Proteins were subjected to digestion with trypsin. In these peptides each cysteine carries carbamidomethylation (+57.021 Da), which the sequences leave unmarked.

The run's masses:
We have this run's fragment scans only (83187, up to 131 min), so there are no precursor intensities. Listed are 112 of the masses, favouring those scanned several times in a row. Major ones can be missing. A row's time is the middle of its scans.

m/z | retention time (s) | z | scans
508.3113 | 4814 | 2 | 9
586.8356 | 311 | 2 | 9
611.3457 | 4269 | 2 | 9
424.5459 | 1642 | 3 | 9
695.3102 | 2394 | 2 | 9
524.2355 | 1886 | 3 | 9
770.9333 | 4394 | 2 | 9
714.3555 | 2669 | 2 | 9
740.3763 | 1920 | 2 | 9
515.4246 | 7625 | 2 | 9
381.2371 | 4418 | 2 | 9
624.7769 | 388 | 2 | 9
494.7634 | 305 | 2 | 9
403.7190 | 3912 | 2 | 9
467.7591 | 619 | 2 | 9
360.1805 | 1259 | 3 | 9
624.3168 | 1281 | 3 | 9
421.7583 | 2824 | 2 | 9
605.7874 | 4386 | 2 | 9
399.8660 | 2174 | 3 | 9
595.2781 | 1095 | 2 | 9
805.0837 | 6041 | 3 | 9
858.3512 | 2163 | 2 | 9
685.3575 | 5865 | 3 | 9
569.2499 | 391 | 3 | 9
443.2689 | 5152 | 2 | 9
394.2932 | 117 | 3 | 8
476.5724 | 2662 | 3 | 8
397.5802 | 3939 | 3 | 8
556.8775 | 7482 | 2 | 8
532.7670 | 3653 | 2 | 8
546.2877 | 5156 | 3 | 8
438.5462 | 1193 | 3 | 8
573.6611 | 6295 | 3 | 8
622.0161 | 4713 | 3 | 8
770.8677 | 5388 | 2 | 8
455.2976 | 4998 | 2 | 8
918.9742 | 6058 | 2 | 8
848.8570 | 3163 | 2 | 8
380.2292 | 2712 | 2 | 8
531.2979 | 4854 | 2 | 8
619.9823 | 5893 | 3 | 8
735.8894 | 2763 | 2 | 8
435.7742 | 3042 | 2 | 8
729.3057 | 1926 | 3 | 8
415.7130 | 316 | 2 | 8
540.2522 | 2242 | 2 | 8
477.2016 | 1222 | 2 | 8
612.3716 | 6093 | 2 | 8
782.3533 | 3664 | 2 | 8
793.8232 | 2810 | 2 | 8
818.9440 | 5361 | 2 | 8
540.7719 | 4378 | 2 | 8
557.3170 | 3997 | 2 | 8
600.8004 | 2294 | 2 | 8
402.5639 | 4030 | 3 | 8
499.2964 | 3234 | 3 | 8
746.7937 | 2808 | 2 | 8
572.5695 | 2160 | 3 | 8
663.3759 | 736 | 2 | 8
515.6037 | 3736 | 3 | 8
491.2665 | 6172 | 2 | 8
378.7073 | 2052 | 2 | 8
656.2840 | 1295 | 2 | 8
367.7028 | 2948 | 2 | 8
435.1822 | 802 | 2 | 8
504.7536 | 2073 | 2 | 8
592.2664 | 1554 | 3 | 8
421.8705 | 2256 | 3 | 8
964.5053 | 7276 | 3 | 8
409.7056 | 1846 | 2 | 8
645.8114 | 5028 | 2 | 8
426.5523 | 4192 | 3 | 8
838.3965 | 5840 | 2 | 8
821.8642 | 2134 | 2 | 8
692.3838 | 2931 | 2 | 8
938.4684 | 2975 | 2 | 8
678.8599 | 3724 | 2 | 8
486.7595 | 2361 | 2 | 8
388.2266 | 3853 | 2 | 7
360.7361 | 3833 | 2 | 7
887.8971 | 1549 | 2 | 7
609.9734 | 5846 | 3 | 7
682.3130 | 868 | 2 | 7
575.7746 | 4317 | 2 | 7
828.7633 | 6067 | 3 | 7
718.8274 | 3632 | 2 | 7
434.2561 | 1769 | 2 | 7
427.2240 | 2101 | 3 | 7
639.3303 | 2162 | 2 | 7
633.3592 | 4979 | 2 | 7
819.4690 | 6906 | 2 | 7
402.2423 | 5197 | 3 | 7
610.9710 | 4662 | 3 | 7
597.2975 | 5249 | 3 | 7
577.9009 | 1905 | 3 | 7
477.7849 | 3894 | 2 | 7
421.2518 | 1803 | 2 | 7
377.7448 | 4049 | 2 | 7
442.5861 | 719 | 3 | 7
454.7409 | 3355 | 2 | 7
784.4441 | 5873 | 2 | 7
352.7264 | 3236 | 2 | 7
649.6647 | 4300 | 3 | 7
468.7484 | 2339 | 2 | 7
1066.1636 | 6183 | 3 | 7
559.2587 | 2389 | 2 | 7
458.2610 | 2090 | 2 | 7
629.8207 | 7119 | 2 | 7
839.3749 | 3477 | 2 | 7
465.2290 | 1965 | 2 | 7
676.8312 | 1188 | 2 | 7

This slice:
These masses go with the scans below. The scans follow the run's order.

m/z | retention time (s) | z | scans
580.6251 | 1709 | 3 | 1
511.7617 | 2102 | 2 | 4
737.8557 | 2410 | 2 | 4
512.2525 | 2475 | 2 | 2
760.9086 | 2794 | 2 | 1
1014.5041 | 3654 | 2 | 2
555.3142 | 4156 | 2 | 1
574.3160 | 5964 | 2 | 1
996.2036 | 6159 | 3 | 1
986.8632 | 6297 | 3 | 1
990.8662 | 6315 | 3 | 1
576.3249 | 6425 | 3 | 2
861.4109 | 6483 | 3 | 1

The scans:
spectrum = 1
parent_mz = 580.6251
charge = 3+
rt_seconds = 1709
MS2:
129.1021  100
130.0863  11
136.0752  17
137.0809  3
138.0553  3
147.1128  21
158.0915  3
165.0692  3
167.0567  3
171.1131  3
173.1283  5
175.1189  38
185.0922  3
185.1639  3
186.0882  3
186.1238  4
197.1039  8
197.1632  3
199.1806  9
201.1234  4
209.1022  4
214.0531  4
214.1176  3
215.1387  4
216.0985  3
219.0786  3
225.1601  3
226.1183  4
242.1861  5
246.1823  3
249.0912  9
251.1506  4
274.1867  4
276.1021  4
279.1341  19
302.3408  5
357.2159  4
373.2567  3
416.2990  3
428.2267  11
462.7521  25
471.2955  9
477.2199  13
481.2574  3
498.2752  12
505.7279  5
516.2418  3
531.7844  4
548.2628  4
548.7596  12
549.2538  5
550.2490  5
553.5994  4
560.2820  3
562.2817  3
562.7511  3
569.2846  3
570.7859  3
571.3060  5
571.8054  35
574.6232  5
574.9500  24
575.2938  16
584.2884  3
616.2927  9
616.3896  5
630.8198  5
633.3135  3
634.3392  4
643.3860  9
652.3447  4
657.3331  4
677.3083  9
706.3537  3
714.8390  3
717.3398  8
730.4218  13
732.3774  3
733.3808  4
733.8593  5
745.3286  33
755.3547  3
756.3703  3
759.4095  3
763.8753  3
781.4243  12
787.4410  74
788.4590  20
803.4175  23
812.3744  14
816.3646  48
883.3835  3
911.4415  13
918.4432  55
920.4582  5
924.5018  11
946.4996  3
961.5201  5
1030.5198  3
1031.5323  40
First choice: GRVDGMEAHGNTQIVR [0.99]
Peaks accounted for:
mz,ion
158.0915,y1-17
175.1189,y1
197.1039,b2-17
274.1867,y2
428.2267,b4
462.7521,y8^2
477.2199,b9^2
498.2752,y9^2
505.7279,b10^2
562.7511,b11^2
574.6232,p-18^3
574.9500,p-17^3
616.2927,b6
616.3896,y5
677.3083,b13^2
717.3398,a7
730.4218,y6
745.3286,b7
755.3547,y14-17^2
763.8753,y14^2
787.4410,y7
816.3646,b8
924.5018,y8

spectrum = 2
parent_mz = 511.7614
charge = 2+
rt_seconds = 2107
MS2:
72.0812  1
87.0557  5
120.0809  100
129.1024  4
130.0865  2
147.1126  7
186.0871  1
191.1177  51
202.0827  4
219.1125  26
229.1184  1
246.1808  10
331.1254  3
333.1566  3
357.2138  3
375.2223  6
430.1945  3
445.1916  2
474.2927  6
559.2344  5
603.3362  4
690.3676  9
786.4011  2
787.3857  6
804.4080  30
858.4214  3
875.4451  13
First choice: FANSEVEVK [0.99]
Peaks accounted for:
mz,ion
72.0812,immonium V
87.0557,immonium N
120.0809,immonium F
129.1024,y1-18
130.0865,y1-17
147.1126,y1
186.0871,internal-AN
191.1177,a2
202.0827,internal-NS
219.1125,b2
229.1184,internal-EV
246.1808,y2
331.1254,internal-NSE
333.1566,b3
357.2138,y3-18
375.2223,y3
430.1945,internal-NSEV
445.1916,internal-SEVE
474.2927,y4
603.3362,y5
690.3676,y6
786.4011,y7-18
787.3857,y7-17
804.4080,y7
858.4214,y8-17
875.4451,y8

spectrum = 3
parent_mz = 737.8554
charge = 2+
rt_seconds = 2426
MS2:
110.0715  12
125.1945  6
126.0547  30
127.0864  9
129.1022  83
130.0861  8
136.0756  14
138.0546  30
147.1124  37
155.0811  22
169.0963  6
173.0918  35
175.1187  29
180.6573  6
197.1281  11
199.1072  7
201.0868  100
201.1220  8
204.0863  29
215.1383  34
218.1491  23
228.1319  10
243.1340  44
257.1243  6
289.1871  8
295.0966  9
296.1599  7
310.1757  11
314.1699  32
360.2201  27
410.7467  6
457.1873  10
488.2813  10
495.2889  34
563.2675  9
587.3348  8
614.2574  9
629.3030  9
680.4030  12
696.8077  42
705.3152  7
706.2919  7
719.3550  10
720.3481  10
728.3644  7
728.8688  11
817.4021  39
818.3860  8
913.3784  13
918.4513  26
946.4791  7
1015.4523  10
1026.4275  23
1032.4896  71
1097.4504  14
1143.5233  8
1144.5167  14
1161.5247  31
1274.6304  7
First choice: AELENTDDVQAAAK [0.99]
Peaks accounted for:
mz,ion
129.1022,y1-18
130.0861,y1-17
147.1124,y1
173.0918,a2
201.0868,b2
201.1220,y2-17
215.1383,internal-EL-28
218.1491,y2
228.1319,internal-VQ
243.1340,internal-EL
289.1871,y3
296.1599,b3-18
314.1699,b3
360.2201,y4
488.2813,y5
629.3030,y12-17^2
817.4021,y8
918.4513,y9
1015.4523,y10-17
1032.4896,y10
1143.5233,y11-18
1144.5167,y11-17
1161.5247,y11
1274.6304,y12

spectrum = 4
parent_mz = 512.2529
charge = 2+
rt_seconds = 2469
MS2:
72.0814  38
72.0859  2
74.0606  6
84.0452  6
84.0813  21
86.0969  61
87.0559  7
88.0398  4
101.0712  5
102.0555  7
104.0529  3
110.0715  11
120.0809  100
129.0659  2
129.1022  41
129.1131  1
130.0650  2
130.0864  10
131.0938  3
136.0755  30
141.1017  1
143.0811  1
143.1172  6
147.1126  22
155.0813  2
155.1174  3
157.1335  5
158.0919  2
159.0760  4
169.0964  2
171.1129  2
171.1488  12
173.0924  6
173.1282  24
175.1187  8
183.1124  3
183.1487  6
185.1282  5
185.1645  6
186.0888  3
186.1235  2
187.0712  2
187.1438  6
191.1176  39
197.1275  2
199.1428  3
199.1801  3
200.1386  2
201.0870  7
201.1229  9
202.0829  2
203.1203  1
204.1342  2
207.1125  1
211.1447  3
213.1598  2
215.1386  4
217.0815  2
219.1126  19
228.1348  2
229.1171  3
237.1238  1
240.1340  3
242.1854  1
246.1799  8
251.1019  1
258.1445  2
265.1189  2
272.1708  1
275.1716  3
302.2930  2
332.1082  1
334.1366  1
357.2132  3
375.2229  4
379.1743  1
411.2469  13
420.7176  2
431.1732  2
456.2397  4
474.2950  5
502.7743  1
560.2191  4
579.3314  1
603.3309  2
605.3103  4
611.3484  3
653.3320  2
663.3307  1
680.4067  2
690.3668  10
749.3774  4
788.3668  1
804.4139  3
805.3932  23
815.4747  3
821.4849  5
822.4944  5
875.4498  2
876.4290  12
Relative to scan 2, this peptide measures about 0.98 Da heavier. Recurring here: that scan's b2, y1, y2, y3, y4, y5 and y6. Shifted by that mass: scan 2's b3 to 334.1366, y7 to 805.3932, y8 to 876.4290.
First choice: FAN[+0.9840]SEVEVK [0.99]
Peaks accounted for:
mz,ion
72.0814,immonium V
84.0452,immonium E-18
84.0813,immonium K-17
102.0555,immonium E
120.0809,immonium F
129.1022,y1-18
130.0864,y1-17
147.1126,y1
159.0760,internal-AN[+0.9840]-28
187.0712,internal-AN[+0.9840]
191.1176,a2
201.1229,internal-EV-28
217.0815,internal-SE
219.1126,b2
229.1171,internal-EV
246.1799,y2
332.1082,internal-N[+0.9840]SE
334.1366,b3
357.2132,y3-18
375.2229,y3
431.1732,internal-N[+0.9840]SEV
474.2950,y4
603.3309,y5
690.3668,y6
788.3668,y7-17
805.3932,y7
876.4290,y8

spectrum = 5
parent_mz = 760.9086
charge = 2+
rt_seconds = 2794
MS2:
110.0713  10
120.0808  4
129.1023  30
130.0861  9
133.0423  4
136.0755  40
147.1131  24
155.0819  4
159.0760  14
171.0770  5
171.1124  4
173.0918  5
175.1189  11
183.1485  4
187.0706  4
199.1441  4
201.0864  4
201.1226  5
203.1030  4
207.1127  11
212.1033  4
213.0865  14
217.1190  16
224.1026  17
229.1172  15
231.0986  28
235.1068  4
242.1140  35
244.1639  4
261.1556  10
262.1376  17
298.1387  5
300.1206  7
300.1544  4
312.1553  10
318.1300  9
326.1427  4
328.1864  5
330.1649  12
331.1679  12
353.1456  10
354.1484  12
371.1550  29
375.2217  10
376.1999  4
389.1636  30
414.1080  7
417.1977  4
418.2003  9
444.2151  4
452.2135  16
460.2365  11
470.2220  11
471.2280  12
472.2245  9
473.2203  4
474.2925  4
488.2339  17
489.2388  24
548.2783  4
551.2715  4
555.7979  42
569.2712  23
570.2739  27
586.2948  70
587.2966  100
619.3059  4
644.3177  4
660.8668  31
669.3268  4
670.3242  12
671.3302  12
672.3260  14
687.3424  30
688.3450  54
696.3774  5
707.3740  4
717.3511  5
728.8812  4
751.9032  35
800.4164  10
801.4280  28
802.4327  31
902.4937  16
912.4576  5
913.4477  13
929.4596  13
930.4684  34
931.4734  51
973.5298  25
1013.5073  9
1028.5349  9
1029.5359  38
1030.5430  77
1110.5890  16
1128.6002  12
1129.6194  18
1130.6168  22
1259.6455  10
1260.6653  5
First choice: EAPIHASNVQVLDK [0.99]
Peaks accounted for:
mz,ion
110.0713,immonium H
129.1023,y1-18
130.0861,y1-17
147.1131,y1
173.0918,a2
201.0864,b2
262.1376,y2
298.1387,b3
328.1864,internal-VLD
375.2217,y3
460.2365,b9^2
474.2925,y4
548.2783,b5
555.7979,y10^2
660.8668,y12^2
688.3450,b7-18
696.3774,y13^2
751.9032,p-18^2
902.4937,y8
973.5298,y9
1110.5890,y10

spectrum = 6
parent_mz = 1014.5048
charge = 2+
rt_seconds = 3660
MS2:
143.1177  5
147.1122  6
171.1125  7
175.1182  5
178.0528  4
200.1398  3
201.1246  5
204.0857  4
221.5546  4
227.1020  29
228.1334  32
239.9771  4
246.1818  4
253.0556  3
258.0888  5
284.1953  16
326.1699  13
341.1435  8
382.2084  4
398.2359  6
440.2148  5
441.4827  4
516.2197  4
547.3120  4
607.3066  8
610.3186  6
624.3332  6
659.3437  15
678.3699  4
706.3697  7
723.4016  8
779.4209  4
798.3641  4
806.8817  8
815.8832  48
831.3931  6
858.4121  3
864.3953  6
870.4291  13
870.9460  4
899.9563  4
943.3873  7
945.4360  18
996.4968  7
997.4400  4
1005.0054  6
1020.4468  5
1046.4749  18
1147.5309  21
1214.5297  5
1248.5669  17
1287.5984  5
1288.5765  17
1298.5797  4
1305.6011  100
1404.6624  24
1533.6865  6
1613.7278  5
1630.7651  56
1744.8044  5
First choice: no confident match

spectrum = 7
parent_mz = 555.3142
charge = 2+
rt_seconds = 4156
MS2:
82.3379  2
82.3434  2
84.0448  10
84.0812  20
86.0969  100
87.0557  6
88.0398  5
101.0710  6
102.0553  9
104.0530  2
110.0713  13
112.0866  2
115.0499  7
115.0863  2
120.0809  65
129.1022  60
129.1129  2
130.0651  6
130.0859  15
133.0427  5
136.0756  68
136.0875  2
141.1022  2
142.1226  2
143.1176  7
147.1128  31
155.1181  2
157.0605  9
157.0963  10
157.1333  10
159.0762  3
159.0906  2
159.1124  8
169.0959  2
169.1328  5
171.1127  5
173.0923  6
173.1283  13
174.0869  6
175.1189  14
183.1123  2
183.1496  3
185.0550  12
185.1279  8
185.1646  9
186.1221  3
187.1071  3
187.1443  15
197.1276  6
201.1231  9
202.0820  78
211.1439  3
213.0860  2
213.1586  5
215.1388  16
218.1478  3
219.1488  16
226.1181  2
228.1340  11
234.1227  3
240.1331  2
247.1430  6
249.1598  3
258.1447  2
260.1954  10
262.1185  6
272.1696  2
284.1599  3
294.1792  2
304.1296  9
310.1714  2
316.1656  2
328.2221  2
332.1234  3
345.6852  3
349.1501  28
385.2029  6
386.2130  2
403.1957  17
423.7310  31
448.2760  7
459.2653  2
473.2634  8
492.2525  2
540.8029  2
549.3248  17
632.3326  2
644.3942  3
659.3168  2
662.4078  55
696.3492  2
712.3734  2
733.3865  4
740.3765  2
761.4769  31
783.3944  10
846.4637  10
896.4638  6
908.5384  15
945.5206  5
First choice: SNFVLTSTIK [0.99]
Peaks accounted for:
mz,ion
84.0812,immonium K-17
86.0969,immonium L/I
87.0557,immonium N
120.0809,immonium F
129.1022,y1-18
130.0859,y1-17
147.1128,y1
174.0869,a2
185.0550,b2-17
185.1646,internal-VL-28
187.1443,internal-LT-28
197.1276,internal-LT-18
202.0820,b2
213.1586,internal-VL
215.1388,internal-LT
219.1488,internal-FV-28
234.1227,internal-NF-28
247.1430,internal-FV
260.1954,y2
262.1185,internal-NF
332.1234,b3-17
349.1501,b3
448.2760,y4
549.3248,y5
644.3942,y6-18
662.4078,y6
761.4769,y7
908.5384,y8

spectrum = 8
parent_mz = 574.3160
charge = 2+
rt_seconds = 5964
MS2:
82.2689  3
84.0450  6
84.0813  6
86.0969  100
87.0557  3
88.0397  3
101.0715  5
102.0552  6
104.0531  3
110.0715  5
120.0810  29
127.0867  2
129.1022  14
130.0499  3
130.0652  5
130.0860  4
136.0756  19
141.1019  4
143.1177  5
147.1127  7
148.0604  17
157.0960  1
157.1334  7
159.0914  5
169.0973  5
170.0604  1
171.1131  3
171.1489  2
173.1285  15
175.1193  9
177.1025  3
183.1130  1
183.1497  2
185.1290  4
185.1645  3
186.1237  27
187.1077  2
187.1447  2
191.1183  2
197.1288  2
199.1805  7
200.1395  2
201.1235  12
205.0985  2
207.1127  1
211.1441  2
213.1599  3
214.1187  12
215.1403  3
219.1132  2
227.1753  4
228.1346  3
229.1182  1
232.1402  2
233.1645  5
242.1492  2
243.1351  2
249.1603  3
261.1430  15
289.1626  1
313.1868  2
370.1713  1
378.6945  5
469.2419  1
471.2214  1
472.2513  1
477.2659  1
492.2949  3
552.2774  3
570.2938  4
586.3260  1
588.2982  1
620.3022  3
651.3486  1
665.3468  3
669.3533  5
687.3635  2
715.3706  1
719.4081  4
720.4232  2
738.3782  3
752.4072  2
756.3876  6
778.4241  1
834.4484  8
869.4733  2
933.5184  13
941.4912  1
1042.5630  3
First choice: NVVDNLFLGR with an M+1 precursor [0.55]
Peaks accounted for:
mz,ion
86.0969,immonium L/I
87.0557,a1
88.0397,immonium D
120.0810,immonium F
143.1177,internal-LG-28
171.1131,internal-LG
175.1193,y1
186.1237,a2
200.1395,internal-NL-28
214.1187,b2
228.1346,internal-NL
232.1402,y2
313.1868,b3
492.2949,y4
834.4484,y7
933.5184,y8

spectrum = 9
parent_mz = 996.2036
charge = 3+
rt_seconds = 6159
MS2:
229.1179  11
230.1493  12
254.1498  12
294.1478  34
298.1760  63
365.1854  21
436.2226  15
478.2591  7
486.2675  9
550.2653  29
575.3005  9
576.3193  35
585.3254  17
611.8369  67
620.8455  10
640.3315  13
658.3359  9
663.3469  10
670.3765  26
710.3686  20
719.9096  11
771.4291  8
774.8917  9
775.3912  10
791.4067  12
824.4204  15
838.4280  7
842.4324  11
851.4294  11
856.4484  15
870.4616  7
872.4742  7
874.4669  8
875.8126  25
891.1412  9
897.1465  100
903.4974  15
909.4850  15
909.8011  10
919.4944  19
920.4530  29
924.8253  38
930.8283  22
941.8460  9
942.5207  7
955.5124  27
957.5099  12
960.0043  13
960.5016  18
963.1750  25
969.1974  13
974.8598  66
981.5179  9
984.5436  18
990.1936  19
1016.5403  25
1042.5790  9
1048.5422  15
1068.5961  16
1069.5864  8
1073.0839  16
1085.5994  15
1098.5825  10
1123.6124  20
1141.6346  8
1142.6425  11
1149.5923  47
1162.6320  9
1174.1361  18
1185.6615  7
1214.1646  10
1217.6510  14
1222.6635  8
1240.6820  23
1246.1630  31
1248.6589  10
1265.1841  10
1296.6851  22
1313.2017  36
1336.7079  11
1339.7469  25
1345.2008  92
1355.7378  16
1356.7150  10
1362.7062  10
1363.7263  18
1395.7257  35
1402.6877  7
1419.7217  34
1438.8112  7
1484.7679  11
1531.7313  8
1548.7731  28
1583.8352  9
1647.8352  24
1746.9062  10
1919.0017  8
First choice: VPTPTGSTTILTAVVEGNVTKEQINAAM[+15.9949]K [0.85]
Peaks accounted for:
mz,ion
229.1179,internal-VE
230.1493,y2-64
294.1478,y2
298.1760,b3
365.1854,y3
436.2226,y4
478.2591,b5-18
486.2675,y5-64
550.2653,y5
575.3005,y10^2
640.3315,b7
663.3469,y6
710.3686,y13^2
774.8917,y14^2
775.3912,y14^2 iso1
791.4067,y7
824.4204,y15^2
842.4324,b9
856.4484,y8-64
897.1465,y26^3
909.4850,y17^2
920.4530,y8
930.8283,y27^3
955.5124,b10
960.0043,y18^2
960.5016,y18^2 iso1
963.1750,y28^3
974.8598,p-64^3
984.5436,y9-64
990.1936,p-18^3
1016.5403,y19^2
1048.5422,y9
1068.5961,b11
1073.0839,y20^2
1085.5994,y10-64
1098.5825,b22^2
1123.6124,y21^2
1149.5923,y10
1162.6320,b23^2
1174.1361,y22^2
1214.1646,y24-64^2
1217.6510,y23^2
1222.6635,b13-18
1240.6820,b13
1246.1630,y24^2
1248.6589,y11
1296.6851,y25^2
1313.2017,y26-64^2
1336.7079,y26-17^2
1339.7469,b14
1345.2008,y26^2
1362.7062,y12
1363.7263,y27-64^2
1395.7257,y27^2
1402.6877,y13-17
1419.7217,y13
1438.8112,b15
1484.7679,y14-64
1531.7313,y14-17
1548.7731,y14
1583.8352,y15-64
1647.8352,y15
1746.9062,y16
1919.0017,y18

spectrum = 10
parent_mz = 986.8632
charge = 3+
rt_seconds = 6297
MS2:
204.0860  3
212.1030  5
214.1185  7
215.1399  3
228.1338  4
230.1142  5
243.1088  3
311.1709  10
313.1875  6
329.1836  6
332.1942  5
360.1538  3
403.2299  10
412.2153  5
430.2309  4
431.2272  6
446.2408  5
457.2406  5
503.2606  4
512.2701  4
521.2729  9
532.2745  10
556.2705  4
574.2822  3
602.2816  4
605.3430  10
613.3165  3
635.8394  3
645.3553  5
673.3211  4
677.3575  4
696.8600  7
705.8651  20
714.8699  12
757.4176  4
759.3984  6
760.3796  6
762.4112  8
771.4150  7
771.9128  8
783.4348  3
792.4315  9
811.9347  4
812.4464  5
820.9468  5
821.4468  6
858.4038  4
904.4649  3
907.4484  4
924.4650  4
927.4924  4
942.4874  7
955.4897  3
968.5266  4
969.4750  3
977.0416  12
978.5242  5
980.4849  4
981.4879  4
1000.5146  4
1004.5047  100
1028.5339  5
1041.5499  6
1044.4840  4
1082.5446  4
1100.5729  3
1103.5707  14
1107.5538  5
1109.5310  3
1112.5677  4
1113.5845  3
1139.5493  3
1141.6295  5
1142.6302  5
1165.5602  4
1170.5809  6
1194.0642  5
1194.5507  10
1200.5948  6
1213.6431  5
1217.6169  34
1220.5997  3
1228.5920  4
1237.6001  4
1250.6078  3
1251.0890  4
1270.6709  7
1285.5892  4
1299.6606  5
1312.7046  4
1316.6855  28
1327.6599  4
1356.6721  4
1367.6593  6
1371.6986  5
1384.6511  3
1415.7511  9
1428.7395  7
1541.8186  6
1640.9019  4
First choice: GATVTGSGKPATLETGLVVNVPDFIEAGQK with an M+2 precursor [0.99]
Peaks accounted for:
mz,ion
212.1030,b3-18
214.1185,internal-VN
215.1399,internal-TL
230.1142,b3
311.1709,b4-18
313.1875,internal-VVN
329.1836,b4
332.1942,y3
360.1538,internal-PDF
403.2299,y4
412.2153,b5-18
430.2309,b5
512.2701,internal-PATLE
532.2745,y5
556.2705,b7-18
574.2822,b7
602.2816,internal-PDFIE
613.3165,internal-PATLET
635.8394,b14^2
645.3553,y6
673.3211,internal-PDFIEA
677.3575,b15-18^2
705.8651,b16-18^2
714.8699,b16^2
759.3984,b9
762.4112,b17-18^2
771.4150,b17^2
771.9128,b17^2 iso1
792.4315,y7
811.9347,b18-18^2
812.4464,b18-17^2
820.9468,b18^2
821.4468,b18^2 iso1
907.4484,y8
927.4924,b11
968.5266,b21-17^2
977.0416,b21^2
1004.5047,y9
1028.5339,b12
1103.5707,y10
1141.6295,b13
1142.6302,b13 iso1
1200.5948,y11-17
1217.6169,y11
1270.6709,b14
1299.6606,y12-17
1316.6855,y12
1371.6986,b15
1415.7511,y13
1428.7395,b16
1541.8186,b17
1640.9019,b18

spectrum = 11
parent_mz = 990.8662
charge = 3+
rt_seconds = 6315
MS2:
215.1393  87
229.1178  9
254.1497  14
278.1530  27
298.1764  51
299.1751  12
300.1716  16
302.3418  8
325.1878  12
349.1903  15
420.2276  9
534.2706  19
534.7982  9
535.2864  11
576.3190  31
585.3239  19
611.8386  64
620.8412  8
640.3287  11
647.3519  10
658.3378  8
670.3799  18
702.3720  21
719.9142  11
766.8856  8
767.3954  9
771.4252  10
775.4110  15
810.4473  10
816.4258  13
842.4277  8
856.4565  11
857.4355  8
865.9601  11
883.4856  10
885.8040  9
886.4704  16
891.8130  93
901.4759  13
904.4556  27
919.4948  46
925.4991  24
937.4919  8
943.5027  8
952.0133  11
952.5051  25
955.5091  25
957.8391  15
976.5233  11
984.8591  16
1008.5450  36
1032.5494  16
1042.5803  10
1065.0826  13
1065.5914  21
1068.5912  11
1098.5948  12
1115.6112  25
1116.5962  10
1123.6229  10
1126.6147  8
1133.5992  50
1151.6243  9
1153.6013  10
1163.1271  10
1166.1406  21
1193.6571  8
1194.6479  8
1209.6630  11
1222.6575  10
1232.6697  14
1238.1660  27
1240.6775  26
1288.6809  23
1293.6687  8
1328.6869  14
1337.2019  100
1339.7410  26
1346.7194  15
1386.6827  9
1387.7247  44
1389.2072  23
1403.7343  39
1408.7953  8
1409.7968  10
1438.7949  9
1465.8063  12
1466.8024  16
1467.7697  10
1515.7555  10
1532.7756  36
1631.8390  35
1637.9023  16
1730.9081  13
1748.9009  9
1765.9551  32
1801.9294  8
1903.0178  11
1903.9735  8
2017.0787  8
Relative to scan 9, the neutral mass is about 16.01 Da lighter. Recurring here: scan 9's b3, b7, b9, b10, b11, b13, b14 and b22^2. Moved by the same mass: scan 9's y7 to 775.4110, y8 to 904.4556, y9 to 1032.5494, y10 to 1133.5992, y11 to 1232.6697.
First choice: VPTPTGSTTILTAVVEGNVTKEQINAAMK [0.95]
Peaks accounted for:
mz,ion
215.1393,internal-TI
229.1178,internal-VE
278.1530,y2
298.1764,b3
349.1903,y3
420.2276,y4
534.2706,y5
535.2864,b6-18
640.3287,b7
647.3519,y6
702.3720,y13^2
766.8856,y14^2
775.4110,y7
816.4258,y15^2
842.4277,b9
857.4355,y16-17^2
865.9601,y16^2
891.8130,y26^3
901.4759,y17^2
904.4556,y8
937.4919,b10-18
952.0133,y18^2
955.5091,b10
957.8391,y28^3
984.8591,p-18^3
1008.5450,y19^2
1032.5494,y9
1065.0826,y20^2
1065.5914,y20^2 iso1
1068.5912,b11
1098.5948,b22^2
1115.6112,y21^2
1133.5992,y10
1151.6243,b12-18
1153.6013,b23-18^2
1166.1406,y22^2
1209.6630,y23^2
1222.6575,b13-18
1232.6697,y11
1238.1660,y24^2
1240.6775,b13
1288.6809,y25^2
1328.6869,y12-18
1337.2019,y26^2
1339.7410,b14
1346.7194,y12
1387.7247,y27^2
1403.7343,y13
1515.7555,y14-17
1532.7756,y14
1631.8390,y15
1730.9081,y16
1801.9294,y17
1903.0178,y18

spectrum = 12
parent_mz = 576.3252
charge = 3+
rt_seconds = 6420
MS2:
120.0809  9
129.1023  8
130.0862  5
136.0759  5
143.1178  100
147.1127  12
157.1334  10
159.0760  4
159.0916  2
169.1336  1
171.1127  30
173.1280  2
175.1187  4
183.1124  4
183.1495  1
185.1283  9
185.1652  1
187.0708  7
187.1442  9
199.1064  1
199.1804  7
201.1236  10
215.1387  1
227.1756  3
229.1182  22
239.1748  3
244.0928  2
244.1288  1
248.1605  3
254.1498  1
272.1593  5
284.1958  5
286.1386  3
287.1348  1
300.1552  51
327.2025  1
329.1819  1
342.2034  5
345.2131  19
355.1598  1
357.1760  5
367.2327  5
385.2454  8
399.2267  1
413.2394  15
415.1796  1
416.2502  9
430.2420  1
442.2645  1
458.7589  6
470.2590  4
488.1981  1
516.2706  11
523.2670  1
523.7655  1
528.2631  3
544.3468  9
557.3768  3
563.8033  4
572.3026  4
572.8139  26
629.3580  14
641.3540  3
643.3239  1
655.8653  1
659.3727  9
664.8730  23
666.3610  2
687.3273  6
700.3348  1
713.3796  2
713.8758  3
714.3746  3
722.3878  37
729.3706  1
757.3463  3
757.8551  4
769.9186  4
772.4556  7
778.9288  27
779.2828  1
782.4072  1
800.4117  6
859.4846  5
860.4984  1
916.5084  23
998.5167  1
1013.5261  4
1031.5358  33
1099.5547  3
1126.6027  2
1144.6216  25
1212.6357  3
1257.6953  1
First choice: unknown

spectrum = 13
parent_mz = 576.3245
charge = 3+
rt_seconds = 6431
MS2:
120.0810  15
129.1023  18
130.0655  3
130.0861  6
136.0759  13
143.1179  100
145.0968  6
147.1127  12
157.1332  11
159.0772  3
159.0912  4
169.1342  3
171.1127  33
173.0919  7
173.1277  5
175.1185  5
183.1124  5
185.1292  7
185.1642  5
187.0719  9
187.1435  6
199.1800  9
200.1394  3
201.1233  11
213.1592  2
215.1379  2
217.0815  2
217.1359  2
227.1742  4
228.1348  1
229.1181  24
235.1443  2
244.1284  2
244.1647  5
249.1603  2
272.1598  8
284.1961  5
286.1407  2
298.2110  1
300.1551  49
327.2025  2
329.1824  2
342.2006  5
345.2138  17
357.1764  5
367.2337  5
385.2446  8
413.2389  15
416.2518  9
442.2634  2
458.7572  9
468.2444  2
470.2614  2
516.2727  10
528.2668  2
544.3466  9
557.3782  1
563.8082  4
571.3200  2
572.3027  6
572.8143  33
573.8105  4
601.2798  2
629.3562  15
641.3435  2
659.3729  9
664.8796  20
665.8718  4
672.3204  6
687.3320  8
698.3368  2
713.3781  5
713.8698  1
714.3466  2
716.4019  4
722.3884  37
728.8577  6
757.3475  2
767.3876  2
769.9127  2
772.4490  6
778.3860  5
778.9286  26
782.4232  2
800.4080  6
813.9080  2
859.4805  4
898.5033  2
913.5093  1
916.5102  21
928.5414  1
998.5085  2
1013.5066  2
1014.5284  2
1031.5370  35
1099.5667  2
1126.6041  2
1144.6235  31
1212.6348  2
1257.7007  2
First choice: unidentified

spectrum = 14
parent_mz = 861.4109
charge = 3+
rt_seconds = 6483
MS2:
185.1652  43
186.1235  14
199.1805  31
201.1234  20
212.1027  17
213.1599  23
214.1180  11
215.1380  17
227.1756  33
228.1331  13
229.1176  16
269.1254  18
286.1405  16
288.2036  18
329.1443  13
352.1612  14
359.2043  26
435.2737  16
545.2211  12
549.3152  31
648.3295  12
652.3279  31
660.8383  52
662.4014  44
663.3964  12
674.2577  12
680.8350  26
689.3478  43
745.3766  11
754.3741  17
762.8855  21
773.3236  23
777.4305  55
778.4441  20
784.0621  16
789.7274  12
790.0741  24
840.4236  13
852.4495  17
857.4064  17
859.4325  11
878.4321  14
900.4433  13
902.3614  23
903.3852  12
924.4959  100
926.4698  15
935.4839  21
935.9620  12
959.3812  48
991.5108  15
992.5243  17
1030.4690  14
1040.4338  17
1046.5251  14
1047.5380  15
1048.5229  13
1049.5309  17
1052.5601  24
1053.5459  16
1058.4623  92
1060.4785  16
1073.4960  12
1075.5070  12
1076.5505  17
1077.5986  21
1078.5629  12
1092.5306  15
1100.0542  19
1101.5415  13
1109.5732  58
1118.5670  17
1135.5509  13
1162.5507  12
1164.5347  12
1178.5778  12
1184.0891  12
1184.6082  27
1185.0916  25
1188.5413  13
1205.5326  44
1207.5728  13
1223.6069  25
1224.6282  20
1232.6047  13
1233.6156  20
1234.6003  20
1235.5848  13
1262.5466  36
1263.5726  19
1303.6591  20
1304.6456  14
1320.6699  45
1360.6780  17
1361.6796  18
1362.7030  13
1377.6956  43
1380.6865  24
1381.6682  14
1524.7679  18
First choice: KDEGDEVEGVFGPNGQFDLNFIR [0.99]
Peaks accounted for:
mz,ion
201.1234,internal-EV-28
212.1027,internal-PN
228.1331,internal-LN
229.1176,internal-EV
269.1254,internal-GPN
286.1405,internal-VEG
288.2036,y2
435.2737,y3
545.2211,b5
549.3152,y4
652.3279,y11-17^2
660.8383,y11^2
662.4014,y5
674.2577,b6
680.8350,y12-17^2
689.3478,y12^2
754.3741,y13-17^2
762.8855,y13^2
773.3236,b7
777.4305,y6
902.3614,b8
903.3852,b17^2
924.4959,y7
959.3812,b9
1030.4690,a10
1040.4338,b10-18
1052.5601,y8
1058.4623,b10
1092.5306,y9-17
1109.5732,y9
1205.5326,b11
1223.6069,y10
1262.5466,b12
1303.6591,y11-17
1320.6699,y11
1360.6780,y12-17
1361.6796,y12-17 iso1
1377.6956,y12
1524.7679,y13

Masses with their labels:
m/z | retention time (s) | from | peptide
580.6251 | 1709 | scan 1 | GRVDGMEAHGNTQIVR
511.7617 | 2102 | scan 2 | FANSEVEVK
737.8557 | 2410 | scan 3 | AELENTDDVQAAAK
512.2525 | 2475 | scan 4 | FAN[+0.9840]SEVEVK
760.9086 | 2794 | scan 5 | EAPIHASNVQVLDK
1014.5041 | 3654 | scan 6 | unlabelled
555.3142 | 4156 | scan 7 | SNFVLTSTIK
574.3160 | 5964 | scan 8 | NVVDNLFLGR with an M+1 precursor (uncertain)
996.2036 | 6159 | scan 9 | VPTPTGSTTILTAVVEGNVTKEQINAAM[+15.9949]K
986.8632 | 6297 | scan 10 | GATVTGSGKPATLETGLVVNVPDFIEAGQK with an M+2 precursor
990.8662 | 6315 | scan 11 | VPTPTGSTTILTAVVEGNVTKEQINAAMK
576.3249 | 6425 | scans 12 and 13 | unlabelled
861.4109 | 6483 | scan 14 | KDEGDEVEGVFGPNGQFDLNFIR